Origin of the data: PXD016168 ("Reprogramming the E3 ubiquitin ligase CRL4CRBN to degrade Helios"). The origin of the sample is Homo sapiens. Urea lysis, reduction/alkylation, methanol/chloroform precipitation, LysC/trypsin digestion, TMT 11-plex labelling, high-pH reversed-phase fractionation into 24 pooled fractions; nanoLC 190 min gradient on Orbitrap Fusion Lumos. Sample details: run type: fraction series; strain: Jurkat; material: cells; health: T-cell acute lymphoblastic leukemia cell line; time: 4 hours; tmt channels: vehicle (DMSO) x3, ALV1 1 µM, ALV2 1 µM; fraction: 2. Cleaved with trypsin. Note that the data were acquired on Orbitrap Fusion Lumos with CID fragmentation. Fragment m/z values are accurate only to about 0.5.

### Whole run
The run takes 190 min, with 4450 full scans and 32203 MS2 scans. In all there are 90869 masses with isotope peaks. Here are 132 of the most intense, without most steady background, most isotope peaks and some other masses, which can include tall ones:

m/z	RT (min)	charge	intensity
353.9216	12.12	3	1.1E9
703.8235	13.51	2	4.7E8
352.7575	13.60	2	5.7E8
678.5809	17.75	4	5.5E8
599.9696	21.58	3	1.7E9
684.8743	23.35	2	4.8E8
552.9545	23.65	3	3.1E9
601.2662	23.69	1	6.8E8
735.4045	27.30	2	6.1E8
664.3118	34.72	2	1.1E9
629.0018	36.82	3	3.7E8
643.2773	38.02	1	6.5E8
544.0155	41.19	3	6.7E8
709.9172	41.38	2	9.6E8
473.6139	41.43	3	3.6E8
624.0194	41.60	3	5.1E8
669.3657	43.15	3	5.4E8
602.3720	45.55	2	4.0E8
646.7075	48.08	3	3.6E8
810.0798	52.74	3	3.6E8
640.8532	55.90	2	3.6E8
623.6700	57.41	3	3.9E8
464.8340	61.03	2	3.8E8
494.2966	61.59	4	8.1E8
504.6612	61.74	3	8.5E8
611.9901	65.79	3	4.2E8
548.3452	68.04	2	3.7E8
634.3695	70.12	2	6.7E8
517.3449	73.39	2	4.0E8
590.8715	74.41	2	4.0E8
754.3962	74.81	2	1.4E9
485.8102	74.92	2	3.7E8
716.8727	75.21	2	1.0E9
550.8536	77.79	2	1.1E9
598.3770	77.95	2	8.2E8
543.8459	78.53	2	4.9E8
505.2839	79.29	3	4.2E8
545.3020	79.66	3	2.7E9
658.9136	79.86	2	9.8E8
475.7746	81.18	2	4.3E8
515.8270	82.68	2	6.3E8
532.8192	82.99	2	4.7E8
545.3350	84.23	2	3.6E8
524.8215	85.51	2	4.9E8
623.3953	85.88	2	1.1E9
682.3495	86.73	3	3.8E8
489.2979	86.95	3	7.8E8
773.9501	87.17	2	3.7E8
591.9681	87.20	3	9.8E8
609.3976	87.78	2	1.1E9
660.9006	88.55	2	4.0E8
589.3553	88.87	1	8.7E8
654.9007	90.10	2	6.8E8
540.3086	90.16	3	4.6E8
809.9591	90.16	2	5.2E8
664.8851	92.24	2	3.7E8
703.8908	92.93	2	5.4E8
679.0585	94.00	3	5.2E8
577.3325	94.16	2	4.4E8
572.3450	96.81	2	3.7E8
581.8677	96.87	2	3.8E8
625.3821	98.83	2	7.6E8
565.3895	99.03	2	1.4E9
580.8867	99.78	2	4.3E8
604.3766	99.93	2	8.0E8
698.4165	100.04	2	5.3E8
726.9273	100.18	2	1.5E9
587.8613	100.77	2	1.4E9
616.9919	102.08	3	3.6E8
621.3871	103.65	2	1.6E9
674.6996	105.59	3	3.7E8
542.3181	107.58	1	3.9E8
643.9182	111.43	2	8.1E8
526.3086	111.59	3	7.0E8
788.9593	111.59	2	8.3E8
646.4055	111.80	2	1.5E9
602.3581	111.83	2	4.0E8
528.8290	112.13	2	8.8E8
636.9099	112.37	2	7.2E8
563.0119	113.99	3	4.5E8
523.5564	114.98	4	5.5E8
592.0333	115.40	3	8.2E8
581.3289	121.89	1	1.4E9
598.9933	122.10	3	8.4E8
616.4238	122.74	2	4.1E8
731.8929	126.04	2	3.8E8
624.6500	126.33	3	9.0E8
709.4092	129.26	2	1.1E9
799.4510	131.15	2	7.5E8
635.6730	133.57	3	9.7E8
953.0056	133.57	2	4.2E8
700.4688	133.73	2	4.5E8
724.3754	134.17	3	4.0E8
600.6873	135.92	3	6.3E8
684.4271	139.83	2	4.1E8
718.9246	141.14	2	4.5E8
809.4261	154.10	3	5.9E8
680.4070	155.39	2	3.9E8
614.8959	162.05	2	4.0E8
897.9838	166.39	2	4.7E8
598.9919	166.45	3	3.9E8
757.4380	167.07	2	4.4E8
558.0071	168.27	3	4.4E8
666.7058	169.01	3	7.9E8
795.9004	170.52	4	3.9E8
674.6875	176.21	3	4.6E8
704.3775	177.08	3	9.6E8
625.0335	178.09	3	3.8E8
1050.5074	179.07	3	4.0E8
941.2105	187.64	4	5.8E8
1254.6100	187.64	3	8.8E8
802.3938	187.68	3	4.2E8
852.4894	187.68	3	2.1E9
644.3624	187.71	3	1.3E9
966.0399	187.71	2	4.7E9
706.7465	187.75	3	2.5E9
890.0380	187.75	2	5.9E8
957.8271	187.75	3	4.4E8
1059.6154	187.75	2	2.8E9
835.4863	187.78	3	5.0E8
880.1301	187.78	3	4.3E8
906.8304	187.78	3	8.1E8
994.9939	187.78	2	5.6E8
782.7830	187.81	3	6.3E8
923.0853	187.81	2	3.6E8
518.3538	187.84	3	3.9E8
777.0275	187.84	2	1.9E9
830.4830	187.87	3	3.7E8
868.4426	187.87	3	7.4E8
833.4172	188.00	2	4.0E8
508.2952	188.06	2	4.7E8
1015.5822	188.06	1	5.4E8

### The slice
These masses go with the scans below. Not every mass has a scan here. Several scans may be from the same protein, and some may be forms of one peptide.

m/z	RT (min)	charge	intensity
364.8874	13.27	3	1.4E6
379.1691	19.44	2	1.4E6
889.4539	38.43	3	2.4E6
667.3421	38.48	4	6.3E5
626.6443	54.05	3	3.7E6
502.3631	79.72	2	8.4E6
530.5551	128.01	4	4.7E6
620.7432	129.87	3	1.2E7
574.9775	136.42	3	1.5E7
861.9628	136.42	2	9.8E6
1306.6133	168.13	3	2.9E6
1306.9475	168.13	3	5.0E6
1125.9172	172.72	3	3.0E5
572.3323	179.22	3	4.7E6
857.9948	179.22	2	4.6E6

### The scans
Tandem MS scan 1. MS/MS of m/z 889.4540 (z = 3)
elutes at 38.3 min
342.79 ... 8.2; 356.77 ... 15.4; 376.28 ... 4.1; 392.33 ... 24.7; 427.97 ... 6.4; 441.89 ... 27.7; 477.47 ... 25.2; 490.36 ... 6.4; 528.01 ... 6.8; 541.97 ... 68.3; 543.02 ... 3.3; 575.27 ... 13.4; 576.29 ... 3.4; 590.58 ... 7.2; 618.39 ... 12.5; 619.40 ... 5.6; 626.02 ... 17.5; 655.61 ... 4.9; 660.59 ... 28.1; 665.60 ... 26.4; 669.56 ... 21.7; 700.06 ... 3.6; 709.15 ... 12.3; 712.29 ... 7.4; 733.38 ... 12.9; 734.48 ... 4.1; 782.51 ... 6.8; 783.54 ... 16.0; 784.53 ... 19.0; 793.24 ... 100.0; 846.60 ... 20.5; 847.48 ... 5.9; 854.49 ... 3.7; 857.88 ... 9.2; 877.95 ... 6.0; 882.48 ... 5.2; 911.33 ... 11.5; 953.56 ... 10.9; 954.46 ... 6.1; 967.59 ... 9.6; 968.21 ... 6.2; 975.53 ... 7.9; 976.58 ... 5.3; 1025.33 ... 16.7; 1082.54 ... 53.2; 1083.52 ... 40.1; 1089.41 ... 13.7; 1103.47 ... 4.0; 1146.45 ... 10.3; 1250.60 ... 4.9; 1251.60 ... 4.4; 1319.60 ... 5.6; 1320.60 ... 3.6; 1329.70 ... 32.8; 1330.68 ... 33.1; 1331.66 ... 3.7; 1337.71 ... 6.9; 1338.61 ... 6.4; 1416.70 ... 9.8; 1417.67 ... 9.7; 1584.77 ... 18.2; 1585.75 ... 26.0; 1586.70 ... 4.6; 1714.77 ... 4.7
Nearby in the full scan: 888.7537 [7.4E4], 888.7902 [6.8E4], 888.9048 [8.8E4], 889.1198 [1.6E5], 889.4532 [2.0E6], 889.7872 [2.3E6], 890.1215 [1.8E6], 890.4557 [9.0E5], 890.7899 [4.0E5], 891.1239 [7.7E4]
Assigned peaks: 376.28 (y1 +K[+229.1629]); 490.36 (y2 +N); 618.39 (y3 +Q); 733.38 (y4 +D); 975.53 (y6 +EL); 1103.47 (y7 +Q); 1329.70 (y9 +PE); 665.60 (y9++); 1416.70 (y10 +S); 1584.77 (y12 +PA); 793.24 (y12++); 857.88 (y13++ +E); 575.27 (b5); 712.29 (b6 +H); 356.77 (b6++); 783.54 (b7 +A); 392.33 (b7++); 882.48 (b8 +V); 441.89 (b8++); 953.56 (b9 +A); 477.47 (b9++); 1082.54 (b10 +E); 541.97 (b10++); 590.58 (b11++ +P); 1250.60 (b12 +A); 626.02 (b12++); 1337.71 (b13 +S); 669.56 (b13++); 782.51 (b15++ +PE); 911.33 (b17++ +QE); 967.59 (b18++ +L); 1025.33 (b19++ +D); 1089.41 (b20++ +Q); 1146.45 (b21++ +N); 1319.60 (b13-H2O); 660.59 (b13-H2O++); 854.49 (a8); 709.15 (y10++ or b14-H2O++); 846.60 (b16++ or y5); 576.29 (b5 iso1); 619.40 (y3 iso1); 734.48 (y4 iso1); 954.46 (b9 iso1); 976.58 (y6 iso1); 1083.52 (b10 iso1); 1251.60 (b12 iso1); 1320.60 (b13-H2O iso1); 1330.68 (y9 iso1); 1338.61 (b13 iso1); 1417.67 (y10 iso1)
Interpretation: [+229.1629]-SGGSGHAVAEPASPEQELDQNK[+229.1629]
Conf.: confident
Other possibilities: none
From: Proliferation marker protein Ki-67 (MKI67, P46013)

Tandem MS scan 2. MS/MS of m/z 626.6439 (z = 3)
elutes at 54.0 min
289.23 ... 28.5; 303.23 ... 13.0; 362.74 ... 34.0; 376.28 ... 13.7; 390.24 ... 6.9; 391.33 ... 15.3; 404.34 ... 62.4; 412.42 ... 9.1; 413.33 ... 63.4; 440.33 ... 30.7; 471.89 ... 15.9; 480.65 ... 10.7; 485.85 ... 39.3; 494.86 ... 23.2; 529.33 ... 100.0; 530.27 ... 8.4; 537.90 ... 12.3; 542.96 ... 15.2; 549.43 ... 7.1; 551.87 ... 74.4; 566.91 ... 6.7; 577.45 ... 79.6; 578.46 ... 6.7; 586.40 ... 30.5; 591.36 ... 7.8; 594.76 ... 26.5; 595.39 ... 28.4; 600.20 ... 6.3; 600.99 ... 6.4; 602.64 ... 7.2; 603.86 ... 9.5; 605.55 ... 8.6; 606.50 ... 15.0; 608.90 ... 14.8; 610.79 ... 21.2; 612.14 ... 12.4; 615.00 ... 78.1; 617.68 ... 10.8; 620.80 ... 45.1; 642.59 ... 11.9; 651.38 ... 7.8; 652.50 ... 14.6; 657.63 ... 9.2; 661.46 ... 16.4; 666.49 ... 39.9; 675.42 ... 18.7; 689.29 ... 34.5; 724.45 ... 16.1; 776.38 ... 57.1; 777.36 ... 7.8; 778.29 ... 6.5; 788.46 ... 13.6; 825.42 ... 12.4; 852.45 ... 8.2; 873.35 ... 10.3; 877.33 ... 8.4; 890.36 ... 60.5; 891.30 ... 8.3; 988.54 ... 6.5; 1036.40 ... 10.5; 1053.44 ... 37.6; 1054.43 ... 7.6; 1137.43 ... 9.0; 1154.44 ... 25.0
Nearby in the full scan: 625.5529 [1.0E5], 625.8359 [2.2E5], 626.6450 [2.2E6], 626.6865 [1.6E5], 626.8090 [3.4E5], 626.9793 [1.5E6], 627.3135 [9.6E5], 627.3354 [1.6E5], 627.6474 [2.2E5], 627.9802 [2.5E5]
Assigned peaks: 303.23 (y3 +GAR); 529.33 (y5 +PE); 689.29 (y6 +C[+57.0215]); 890.36 (y8 +NS); 1053.44 (y9 +Y); 1154.44 (y10 +T); 651.38 (y11++ +F); 440.33 (b2 +[+229.1629]-PL); 577.45 (b3 +H); 289.23 (b3++); 724.45 (b4 +F); 362.74 (b4++); 825.42 (b5 +T); 413.33 (b5++); 988.54 (b6 +Y); 494.86 (b6++); 551.87 (b7++ +N); 595.39 (b8++ +S); 675.42 (b9++ +C[+57.0215]); 788.46 (b11++ +PE); 852.45 (b13++ +GA); 873.35 (y8-NH3); 1036.40 (y9-NH3); 1137.43 (y10-NH3); 542.96 (b7-H2O++); 586.40 (b8-H2O++); 666.49 (b9-H2O++); 412.42 (a2); 549.43 (a3); 776.38 (y7 or y13++); 620.80 (precursor-H2O+++); 530.27 (y5 iso1); 578.46 (b3 iso1); 891.30 (y8 iso1); 1054.43 (y9 iso1)
Interpretation: [+229.1629]-PLHFTYNSC[+57.0215]PEGAR
Conf.: confident
Other possibilities: none
From: Ubiquitin-protein ligase E3C (UBE3C, Q15386)

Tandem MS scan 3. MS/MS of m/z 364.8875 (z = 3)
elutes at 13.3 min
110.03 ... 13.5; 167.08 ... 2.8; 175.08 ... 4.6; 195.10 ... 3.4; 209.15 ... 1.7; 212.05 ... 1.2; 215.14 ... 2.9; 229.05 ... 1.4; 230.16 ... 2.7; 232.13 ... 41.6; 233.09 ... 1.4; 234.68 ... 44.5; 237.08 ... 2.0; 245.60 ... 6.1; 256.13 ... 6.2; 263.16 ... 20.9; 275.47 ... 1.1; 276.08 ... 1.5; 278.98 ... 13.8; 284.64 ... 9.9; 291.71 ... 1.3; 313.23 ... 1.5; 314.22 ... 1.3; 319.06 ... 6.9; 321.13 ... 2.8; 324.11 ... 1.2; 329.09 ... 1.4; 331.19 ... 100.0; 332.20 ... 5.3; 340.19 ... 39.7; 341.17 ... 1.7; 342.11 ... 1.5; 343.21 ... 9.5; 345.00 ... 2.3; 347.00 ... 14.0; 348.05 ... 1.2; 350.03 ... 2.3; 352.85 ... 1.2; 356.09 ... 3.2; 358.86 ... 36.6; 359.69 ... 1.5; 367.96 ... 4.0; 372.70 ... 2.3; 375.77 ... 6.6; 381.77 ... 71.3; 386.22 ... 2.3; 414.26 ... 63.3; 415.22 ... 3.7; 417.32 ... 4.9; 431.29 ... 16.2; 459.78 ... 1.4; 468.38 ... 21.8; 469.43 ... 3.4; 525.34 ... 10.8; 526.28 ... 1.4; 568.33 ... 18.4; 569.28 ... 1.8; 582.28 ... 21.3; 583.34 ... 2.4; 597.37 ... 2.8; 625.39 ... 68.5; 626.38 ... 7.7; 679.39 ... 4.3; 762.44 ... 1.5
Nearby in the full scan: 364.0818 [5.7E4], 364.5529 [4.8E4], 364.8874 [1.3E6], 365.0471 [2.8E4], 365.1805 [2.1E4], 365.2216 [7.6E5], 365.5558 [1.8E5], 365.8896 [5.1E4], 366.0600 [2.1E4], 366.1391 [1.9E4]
Assigned peaks: 175.08 (y1 +R); 232.13 (y2 +G); 331.19 (y3 +V); 468.38 (y4 +H); 234.68 (y4++); 525.34 (y5 +G); 263.16 (y5++); 582.28 (y6 +G); 679.39 (y7 +P); 340.19 (y7++); 375.77 (y8++ +A); 343.21 (b1 +[+229.1629]-L); 414.26 (b2 +A); 568.33 (b4 +PG); 284.64 (b4++); 625.39 (b5 +G); 762.44 (b6 +H); 381.77 (b6++); 431.29 (b7++ +V); 215.14 (y2-NH3); 372.70 (b6-H2O++); 386.22 (a2); 358.86 (precursor-H2O+++); 110.03 (immonium H); 415.22 (b2 iso1); 469.43 (y4 iso1); 526.28 (y5 iso1); 569.28 (b4 iso1); 583.34 (y6 iso1); 626.38 (b5 iso1)
Interpretation: [+229.1629]-LAPGGHVGR
Conf.: confident
Other possibilities: none
From: Large ribosomal subunit protein uL4 (RPL4, P36578)

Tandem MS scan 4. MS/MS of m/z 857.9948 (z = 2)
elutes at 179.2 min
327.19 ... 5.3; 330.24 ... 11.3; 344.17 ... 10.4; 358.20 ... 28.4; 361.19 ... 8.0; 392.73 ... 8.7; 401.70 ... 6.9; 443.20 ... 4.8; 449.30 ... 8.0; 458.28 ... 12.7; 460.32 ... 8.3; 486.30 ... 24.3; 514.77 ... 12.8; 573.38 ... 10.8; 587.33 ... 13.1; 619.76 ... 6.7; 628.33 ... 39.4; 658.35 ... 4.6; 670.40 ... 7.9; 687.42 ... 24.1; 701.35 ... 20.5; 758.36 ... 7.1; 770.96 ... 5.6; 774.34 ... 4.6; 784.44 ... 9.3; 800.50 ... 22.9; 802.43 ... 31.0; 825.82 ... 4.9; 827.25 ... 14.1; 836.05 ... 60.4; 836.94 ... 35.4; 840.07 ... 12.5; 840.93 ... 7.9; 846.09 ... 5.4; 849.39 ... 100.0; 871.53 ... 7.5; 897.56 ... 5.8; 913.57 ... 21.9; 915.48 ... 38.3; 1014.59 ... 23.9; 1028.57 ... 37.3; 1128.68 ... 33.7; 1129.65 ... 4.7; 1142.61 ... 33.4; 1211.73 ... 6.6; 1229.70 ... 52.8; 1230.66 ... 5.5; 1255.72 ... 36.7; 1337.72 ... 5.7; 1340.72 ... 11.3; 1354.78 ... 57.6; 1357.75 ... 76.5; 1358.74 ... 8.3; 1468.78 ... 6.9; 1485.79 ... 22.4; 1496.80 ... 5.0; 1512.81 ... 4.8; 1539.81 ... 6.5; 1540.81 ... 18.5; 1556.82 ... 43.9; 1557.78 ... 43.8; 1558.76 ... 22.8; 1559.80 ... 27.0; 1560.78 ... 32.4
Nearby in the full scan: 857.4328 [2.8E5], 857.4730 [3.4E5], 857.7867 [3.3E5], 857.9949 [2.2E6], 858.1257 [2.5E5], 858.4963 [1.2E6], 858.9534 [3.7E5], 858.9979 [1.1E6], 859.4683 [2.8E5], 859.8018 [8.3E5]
Assigned peaks: 361.19 (y2 +WR); 460.32 (y3 +V); 573.38 (y4 +L); 687.42 (y5 +N); 800.50 (y6 +L); 913.57 (y7 +L); 1014.59 (y8 +T); 1128.68 (y9 +N); 1229.70 (y10 +T); 1357.75 (y11 +Q); 358.20 (b1 +[+229.1629]-Q); 486.30 (b2 +Q); 587.33 (b3 +T); 701.35 (b4 +N); 802.43 (b5 +T); 915.48 (b6 +L); 1028.57 (b7 +L); 1142.61 (b8 +N); 1255.72 (b9 +L); 1354.78 (b10 +V); 1540.81 (b11 +W); 344.17 (y2-NH3); 443.20 (y3-NH3); 1211.73 (y10-H2O); 1340.72 (y11-NH3); 784.44 (b5-H2O); 897.56 (b6-H2O); 1337.72 (b10-NH3); 330.24 (a1); 458.28 (a2); 774.34 (a5); 1512.81 (a11); 849.39 (precursor-H2O++); 1129.65 (y9 iso1); 1230.66 (y10 iso1); 1358.74 (y11 iso1)
Interpretation: [+229.1629]-QQTNTLLNLVWR
Conf.: confident
Other possibilities: none
From: Ubiquitin-protein ligase E3C (UBE3C, Q15386)

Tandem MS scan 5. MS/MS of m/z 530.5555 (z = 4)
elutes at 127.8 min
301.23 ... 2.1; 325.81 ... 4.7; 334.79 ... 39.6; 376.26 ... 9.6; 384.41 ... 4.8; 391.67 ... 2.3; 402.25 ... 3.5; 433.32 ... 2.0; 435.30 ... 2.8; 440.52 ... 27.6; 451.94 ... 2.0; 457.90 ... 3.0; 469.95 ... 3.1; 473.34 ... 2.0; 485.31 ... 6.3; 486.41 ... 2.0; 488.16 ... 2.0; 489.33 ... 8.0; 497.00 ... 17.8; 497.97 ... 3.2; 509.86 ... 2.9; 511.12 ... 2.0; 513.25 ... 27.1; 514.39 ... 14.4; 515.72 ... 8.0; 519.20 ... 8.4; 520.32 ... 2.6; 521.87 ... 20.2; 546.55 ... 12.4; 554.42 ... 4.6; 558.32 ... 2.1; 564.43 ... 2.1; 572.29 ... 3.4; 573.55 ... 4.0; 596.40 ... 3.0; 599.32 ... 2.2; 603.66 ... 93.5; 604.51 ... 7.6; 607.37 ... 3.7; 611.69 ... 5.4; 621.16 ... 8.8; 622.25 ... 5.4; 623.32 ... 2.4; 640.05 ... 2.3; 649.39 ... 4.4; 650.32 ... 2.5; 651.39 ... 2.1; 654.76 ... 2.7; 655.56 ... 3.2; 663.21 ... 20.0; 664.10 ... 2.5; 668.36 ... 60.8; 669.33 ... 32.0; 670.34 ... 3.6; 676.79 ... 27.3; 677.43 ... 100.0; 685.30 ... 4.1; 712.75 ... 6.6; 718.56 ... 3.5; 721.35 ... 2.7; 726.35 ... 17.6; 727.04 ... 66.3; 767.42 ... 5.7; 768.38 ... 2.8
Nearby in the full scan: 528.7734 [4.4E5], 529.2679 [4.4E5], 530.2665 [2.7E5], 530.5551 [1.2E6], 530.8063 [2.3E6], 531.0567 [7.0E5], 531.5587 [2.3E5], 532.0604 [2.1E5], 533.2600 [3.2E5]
Assigned peaks: 402.25 (y3 +NLR); 668.36 (y5 +HT[+27.9949]); 767.42 (y6 +V); 621.16 (y10++); 727.04 (y12++ +PD); 301.23 (b1 +[+229.1629]-A); 440.52 (b6++); 497.00 (b7++ +I); 546.55 (b8++ +V); 603.66 (b9++ +N); 676.79 (b10++ +F); 726.35 (b11++ +V); 513.25 (y4-H2O); 669.33 (y5 iso1); 768.38 (y6 iso1)
Interpretation: [+229.1629]-APIRPDIVNFVHT[+27.9949]NLR
Conf.: likely
Other possibilities: none
From: Large ribosomal subunit protein uL4 (RPL4, P36578), if the peptide is right

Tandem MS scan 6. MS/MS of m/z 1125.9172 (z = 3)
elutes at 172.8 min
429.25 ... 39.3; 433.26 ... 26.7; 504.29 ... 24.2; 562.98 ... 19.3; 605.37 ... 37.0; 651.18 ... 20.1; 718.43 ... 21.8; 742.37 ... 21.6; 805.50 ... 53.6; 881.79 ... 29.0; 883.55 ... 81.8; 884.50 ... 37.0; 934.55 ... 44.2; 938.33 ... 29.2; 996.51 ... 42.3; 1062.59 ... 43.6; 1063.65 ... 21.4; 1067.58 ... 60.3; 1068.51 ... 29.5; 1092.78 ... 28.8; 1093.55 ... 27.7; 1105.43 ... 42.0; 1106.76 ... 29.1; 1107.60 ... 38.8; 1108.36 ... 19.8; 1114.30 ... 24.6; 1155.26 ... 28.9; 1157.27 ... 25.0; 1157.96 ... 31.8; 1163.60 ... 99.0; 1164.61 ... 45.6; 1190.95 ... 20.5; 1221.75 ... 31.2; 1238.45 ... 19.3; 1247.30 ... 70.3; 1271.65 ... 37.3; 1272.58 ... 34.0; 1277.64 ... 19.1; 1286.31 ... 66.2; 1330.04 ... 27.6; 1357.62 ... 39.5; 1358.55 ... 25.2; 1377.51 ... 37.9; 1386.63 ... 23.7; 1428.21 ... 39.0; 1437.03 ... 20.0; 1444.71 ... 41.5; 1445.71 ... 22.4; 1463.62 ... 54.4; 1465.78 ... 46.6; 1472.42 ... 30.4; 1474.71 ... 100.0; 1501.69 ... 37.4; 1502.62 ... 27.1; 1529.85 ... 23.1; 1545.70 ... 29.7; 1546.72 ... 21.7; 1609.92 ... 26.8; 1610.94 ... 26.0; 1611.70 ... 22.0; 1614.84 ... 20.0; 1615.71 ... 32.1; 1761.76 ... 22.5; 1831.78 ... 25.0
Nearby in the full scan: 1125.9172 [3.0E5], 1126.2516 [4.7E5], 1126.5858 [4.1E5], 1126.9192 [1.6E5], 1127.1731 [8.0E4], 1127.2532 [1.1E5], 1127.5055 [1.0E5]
Assigned peaks: 433.26 (y2 +GK[+229.1629]); 504.29 (y3 +A); 605.37 (y4 +T); 718.43 (y5 +L); 805.50 (y6 +S); 934.55 (y7 +E); 1062.59 (y8 +Q); 1163.60 (y9 +T); 651.18 (y10++ +H); 1357.62 (y11 +G); 1444.71 (y12 +S); 1545.70 (y13 +T); 1761.76 (y15 +SE); 881.79 (y15++); 938.33 (y16++ +L); 1155.26 (y20++); 1190.95 (y21++ +A); 1247.30 (y22++ +L); 1474.71 (y26++); 429.25 (b2 +[+229.1629]-AQ); 883.55 (b6); 996.51 (b7 +L); 1067.58 (b8 +A); 562.98 (b9++ +G); 1271.65 (b10 +F); 1501.69 (b12 +TE); 1614.84 (b13 +L); 1157.96 (b20++); 1221.75 (b21++ +Q); 1286.31 (b22++ +E); 1330.04 (b23++ +S); 1386.63 (b24++ +L); 1437.03 (b25++ +T); 1472.42 (b26++ +A); 884.50 (b6 iso1); 1063.65 (y8 iso1); 1068.51 (b8 iso1); 1164.61 (y9 iso1); 1272.58 (b10 iso1); 1358.55 (y11 iso1); 1445.71 (y12 iso1); 1502.62 (b12 iso1); 1546.72 (y13 iso1)
Interpretation: [+229.1629]-AQPLEDLAGFTELSETSGHTQESLTAGK[+229.1629]
Conf.: confident
Other possibilities: none
From: Proliferation marker protein Ki-67 (MKI67, P46013)

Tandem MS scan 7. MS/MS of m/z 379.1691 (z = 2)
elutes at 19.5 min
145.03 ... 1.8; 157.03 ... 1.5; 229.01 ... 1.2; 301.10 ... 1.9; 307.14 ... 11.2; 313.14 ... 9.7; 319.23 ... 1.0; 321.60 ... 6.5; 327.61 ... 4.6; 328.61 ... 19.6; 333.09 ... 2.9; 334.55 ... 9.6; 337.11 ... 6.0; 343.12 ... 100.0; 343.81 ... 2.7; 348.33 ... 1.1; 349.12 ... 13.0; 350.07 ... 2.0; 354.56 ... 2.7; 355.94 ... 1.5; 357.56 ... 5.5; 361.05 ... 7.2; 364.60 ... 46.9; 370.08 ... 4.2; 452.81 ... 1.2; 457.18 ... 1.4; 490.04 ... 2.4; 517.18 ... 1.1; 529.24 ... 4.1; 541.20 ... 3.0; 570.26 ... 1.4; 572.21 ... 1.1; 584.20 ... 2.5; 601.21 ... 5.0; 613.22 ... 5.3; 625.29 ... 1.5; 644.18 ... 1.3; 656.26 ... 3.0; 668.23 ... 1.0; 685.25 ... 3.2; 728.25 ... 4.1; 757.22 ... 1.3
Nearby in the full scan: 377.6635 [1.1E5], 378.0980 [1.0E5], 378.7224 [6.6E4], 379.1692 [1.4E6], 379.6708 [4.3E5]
Assigned peaks: none
Interpretation: no peptide assigned

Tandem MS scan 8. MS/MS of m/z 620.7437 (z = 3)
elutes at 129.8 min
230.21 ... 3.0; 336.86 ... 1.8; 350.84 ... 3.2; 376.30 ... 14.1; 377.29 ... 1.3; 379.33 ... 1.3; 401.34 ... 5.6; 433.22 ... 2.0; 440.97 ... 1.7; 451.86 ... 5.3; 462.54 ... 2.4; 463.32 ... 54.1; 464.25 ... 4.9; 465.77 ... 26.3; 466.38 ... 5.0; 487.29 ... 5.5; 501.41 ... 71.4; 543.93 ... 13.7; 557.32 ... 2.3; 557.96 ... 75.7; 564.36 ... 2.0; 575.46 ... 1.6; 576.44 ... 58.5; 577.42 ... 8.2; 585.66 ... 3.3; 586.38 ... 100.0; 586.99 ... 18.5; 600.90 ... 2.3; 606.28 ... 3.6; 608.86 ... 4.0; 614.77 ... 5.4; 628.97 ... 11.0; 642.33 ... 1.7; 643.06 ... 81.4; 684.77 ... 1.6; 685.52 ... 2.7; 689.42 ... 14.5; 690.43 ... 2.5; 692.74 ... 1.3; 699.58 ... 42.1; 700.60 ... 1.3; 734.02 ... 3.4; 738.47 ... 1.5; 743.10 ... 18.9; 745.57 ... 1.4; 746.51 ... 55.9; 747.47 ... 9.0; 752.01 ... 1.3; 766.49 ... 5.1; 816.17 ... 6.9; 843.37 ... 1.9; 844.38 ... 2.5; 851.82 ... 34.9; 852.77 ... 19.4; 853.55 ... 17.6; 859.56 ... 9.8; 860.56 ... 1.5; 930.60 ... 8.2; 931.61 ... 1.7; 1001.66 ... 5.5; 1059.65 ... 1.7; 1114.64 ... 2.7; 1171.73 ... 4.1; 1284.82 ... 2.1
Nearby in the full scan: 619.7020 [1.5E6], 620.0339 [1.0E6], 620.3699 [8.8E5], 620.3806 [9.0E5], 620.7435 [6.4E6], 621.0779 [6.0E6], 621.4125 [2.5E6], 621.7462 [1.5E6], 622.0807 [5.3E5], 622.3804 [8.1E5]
Assigned peaks: 376.30 (y1 +K[+229.1629]); 463.32 (y2 +S); 576.44 (y3 +I); 689.42 (y4 +I); 746.51 (y5 +G); 859.56 (y6 +I); 1059.65 (y8 +EA); 350.84 (b2++ +[+229.1629]-K[+229.1629]I); 401.34 (b3++ +T); 1001.66 (b5 +EA); 501.41 (b5++); 1114.64 (b6 +I); 557.96 (b6++); 1171.73 (b7 +G); 586.38 (b7++); 1284.82 (b8 +I); 643.06 (b8++); 699.58 (b9++ +I); 743.10 (b10++ +S); 734.02 (b10-H2O++); 465.77 (y7++ or b4++); 930.60 (y7 or b4); 614.77 (precursor-H2O+++); 377.29 (y1 iso1); 464.25 (y2 iso1); 577.42 (y3 iso1); 747.47 (y5 iso1); 860.56 (y6 iso1)
Interpretation: [+229.1629]-K[+229.1629]ITEAIGIISK[+229.1629]
Conf.: confident
Other possibilities: none
From: Condensin complex subunit 1 (NCAPD2, Q15021)

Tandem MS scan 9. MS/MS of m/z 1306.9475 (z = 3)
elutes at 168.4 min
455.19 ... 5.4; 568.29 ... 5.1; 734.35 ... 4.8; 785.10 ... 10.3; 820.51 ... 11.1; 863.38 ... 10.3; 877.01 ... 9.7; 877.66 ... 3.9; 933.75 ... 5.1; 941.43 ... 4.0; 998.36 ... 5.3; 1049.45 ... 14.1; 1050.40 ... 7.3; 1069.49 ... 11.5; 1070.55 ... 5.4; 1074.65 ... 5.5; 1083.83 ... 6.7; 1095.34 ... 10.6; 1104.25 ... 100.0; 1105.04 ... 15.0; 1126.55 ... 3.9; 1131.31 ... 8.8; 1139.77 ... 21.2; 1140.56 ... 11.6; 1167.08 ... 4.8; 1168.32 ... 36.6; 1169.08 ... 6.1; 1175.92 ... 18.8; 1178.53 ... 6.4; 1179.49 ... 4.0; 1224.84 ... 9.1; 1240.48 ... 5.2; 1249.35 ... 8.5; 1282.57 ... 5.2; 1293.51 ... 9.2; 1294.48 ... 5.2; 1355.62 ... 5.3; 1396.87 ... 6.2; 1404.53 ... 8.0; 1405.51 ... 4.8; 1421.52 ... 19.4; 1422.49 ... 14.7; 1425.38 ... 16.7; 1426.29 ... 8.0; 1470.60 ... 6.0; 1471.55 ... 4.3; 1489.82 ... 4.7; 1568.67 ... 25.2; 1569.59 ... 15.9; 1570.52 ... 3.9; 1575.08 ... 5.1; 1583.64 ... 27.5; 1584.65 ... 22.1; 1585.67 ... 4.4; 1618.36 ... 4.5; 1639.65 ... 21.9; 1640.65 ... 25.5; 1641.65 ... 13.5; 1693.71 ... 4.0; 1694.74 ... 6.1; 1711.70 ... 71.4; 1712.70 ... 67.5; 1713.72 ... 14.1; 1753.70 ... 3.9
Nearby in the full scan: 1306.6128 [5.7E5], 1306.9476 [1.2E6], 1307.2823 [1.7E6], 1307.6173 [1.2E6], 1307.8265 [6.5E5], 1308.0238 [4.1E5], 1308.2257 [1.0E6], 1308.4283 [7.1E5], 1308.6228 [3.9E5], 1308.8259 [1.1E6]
Assigned peaks: 734.35 (y4); 863.38 (y5 +E); 1049.45 (y7 +GE); 1178.53 (y8 +E); 1293.51 (y9 +D); 1421.52 (y10 +Q); 1568.67 (y11 +F); 785.10 (y11++); 1639.65 (y12 +A); 820.51 (y12++); 877.01 (y13++ +L); 1104.25 (y17++); 1168.32 (y19++ +GA); 1224.84 (y20++ +L); 1282.57 (y21++ +D); 1425.38 (y25++); 1618.36 (y31++); 455.19 (b2 +[+229.1629]-PQ); 568.29 (b3 +L); 941.43 (b8); 998.36 (b9 +G); 1069.49 (b10 +A); 1126.55 (b11 +G); 1240.48 (b13 +GG); 1355.62 (b14 +D); 1470.60 (b15 +D); 1583.64 (b16 +L); 1640.65 (b17 +G); 1711.70 (b18 +A); 1175.92 (b24++); 1249.35 (b25++ +F); 1404.53 (y10-NH3); 1693.71 (b18-H2O); 1694.74 (b18-NH3); 1074.65 (b22-H2O++); 1139.77 (y18++ or b23++); 1050.40 (y7 iso1); 1070.55 (b10 iso1); 1179.49 (y8 iso1); 1294.48 (y9 iso1); 1405.51 (y10-NH3 iso1); 1422.49 (y10 iso1); 1471.55 (b15 iso1); 1569.59 (y11 iso1); 1584.65 (b16 iso1); 1641.65 (b17 iso1); 1712.70 (b18 iso1)
Interpretation: [+229.1629]-PQLDSGGGGAGGGDDLGAPDELLAFQDEGEEQDDK[+229.1629] at M+1
Conf.: confident
Other possibilities: none
From: Transcription factor 7 (TCF7, P36402)

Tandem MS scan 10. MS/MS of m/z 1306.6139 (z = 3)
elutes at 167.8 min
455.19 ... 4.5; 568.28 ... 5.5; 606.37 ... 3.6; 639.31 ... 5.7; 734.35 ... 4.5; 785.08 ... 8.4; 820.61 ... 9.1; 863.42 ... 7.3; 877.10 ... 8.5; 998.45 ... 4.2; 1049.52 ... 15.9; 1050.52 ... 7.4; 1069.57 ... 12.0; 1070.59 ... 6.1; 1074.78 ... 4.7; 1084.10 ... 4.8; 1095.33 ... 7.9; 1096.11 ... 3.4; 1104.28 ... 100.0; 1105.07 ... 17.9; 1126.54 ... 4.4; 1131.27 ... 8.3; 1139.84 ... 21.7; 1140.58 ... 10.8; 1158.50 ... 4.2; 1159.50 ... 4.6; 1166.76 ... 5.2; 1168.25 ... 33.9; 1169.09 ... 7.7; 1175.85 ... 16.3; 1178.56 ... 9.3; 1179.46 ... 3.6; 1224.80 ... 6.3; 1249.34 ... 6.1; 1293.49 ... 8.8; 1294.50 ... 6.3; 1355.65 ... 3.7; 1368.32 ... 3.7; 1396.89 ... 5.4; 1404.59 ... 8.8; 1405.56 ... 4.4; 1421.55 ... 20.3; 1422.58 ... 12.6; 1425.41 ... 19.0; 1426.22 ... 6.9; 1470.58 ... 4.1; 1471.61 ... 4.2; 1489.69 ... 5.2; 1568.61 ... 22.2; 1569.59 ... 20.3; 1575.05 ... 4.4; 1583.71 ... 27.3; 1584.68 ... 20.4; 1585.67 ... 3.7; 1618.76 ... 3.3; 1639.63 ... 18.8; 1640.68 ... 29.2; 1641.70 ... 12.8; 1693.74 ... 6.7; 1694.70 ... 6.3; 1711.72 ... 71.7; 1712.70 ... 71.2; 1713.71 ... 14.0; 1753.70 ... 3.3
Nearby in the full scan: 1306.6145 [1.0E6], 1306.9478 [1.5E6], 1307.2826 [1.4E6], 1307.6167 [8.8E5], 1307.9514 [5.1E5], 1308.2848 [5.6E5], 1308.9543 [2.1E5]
Assigned peaks: 606.37 (y3 +DDK[+229.1629]); 734.35 (y4 +Q); 863.42 (y5 +E); 1049.52 (y7 +GE); 1178.56 (y8 +E); 1293.49 (y9 +D); 1421.55 (y10 +Q); 1568.61 (y11 +F); 785.08 (y11++); 1639.63 (y12 +A); 877.10 (y13++ +L); 1104.28 (y17++); 1168.25 (y19++ +GA); 1224.80 (y20++ +L); 1368.32 (y23++ +GDD); 1425.41 (y25++ +GG); 455.19 (b2 +[+229.1629]-PQ); 568.28 (b3 +L); 998.45 (b9); 1069.57 (b10 +A); 1126.54 (b11 +G); 1355.65 (b14 +GGD); 1470.58 (b15 +D); 1583.71 (b16 +L); 1640.68 (b17 +G); 1711.72 (b18 +A); 1175.85 (b24++); 1404.59 (y10-NH3); 1693.74 (b18-H2O); 820.61 (y12++ or b17++); 1131.27 (b23-H2O++ or y18-NH3++); 1139.84 (b23++ or y18++); 1050.52 (y7 iso1); 1070.59 (b10 iso1); 1179.46 (y8 iso1); 1294.50 (y9 iso1); 1405.56 (y10-NH3 iso1); 1422.58 (y10 iso1); 1471.61 (b15 iso1); 1569.59 (y11 iso1); 1584.68 (b16 iso1); 1641.70 (b17 iso1); 1712.70 (b18 iso1)
Interpretation: [+229.1629]-PQLDSGGGGAGGGDDLGAPDELLAFQDEGEEQDDK[+229.1629]
Conf.: confident
Other possibilities: none
From: Transcription factor 7 (TCF7, P36402)

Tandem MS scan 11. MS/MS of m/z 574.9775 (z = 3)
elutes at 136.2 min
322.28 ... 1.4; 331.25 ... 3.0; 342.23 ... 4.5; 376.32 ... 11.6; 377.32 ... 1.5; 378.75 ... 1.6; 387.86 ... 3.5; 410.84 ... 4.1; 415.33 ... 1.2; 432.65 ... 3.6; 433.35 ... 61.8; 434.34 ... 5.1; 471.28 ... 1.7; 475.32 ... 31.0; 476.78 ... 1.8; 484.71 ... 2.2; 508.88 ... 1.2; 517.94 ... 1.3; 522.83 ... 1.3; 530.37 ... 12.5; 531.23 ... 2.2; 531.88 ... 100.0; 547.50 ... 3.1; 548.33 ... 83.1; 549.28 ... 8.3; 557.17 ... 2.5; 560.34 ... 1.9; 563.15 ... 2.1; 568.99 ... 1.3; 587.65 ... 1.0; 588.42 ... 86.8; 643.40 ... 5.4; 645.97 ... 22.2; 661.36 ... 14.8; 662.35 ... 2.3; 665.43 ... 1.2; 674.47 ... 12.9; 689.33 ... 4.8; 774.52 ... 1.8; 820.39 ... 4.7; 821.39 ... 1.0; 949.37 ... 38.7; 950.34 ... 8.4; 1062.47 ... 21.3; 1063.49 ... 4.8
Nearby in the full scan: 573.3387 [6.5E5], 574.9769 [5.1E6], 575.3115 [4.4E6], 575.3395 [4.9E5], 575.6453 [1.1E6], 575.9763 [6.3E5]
Assigned peaks: 376.32 (y1 +K[+229.1629]); 433.35 (y2 +G); 548.33 (y3 +D); 661.36 (y4 +L); 331.25 (y4++); 774.52 (y5 +L); 387.86 (y5++); 560.34 (b3 +[+229.1629]-GIC[+57.0215]); 689.33 (b4 +E); 820.39 (b5 +M); 410.84 (b5++); 949.37 (b6 +E); 475.32 (b6++); 1062.47 (b7 +L); 531.88 (b7++); 588.42 (b8++ +L); 645.97 (b9++ +D); 674.47 (b10++ +G); 530.37 (y3-H2O); 643.40 (y4-H2O); 377.32 (y1 iso1); 434.34 (y2 iso1); 531.23 (y3-H2O iso1); 549.28 (y3 iso1); 821.39 (b5 iso1); 950.34 (b6 iso1); 1063.49 (b7 iso1)
Interpretation: [+229.1629]-GIC[+57.0215]EMELLDGK[+229.1629]
Conf.: confident
Other possibilities: none
From: Condensin complex subunit 1 (NCAPD2, Q15021)

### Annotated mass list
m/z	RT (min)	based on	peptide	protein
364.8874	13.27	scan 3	[+229.1629]-LAPGGHVGR	RPL4
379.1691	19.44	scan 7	not assigned	-
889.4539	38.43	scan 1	[+229.1629]-SGGSGHAVAEPASPEQELDQNK[+229.1629]	MKI67
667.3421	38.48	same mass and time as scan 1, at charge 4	[+229.1629]-SGGSGHAVAEPASPEQELDQNK[+229.1629]	MKI67
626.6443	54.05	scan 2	[+229.1629]-PLHFTYNSC[+57.0215]PEGAR	UBE3C
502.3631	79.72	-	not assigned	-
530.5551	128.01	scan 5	[+229.1629]-APIRPDIVNFVHT[+27.9949]NLR (uncertain)	RPL4, if the peptide is right
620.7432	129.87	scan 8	[+229.1629]-K[+229.1629]ITEAIGIISK[+229.1629]	NCAPD2
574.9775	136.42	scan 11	[+229.1629]-GIC[+57.0215]EMELLDGK[+229.1629]	NCAPD2
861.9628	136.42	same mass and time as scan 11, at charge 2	[+229.1629]-GIC[+57.0215]EMELLDGK[+229.1629]	NCAPD2
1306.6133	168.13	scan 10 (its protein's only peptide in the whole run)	[+229.1629]-PQLDSGGGGAGGGDDLGAPDELLAFQDEGEEQDDK[+229.1629]	TCF7 (rests on one peptide)
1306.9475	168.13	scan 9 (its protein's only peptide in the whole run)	[+229.1629]-PQLDSGGGGAGGGDDLGAPDELLAFQDEGEEQDDK[+229.1629] at M+1	TCF7 (rests on one peptide)
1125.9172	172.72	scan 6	[+229.1629]-AQPLEDLAGFTELSETSGHTQESLTAGK[+229.1629]	MKI67
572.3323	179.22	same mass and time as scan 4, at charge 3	[+229.1629]-QQTNTLLNLVWR	UBE3C
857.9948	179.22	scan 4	[+229.1629]-QQTNTLLNLVWR	UBE3C

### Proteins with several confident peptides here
- Scans 1 and 6: 2 peptides of Proliferation marker protein Ki-67 (MKI67, P46013). These scans cover residues 296-317 and 2673-2700 of its 3256 residues.
- Scans 2 and 4: 2 peptides of Ubiquitin-protein ligase E3C (UBE3C, Q15386). These scans cover residues 244-257 and 403-414 of its 1083 residues.
- Scans 8 and 11: 2 peptides of Condensin complex subunit 1 (NCAPD2, Q15021). These scans cover residues 633-643 and 998-1008 of its 1401 residues.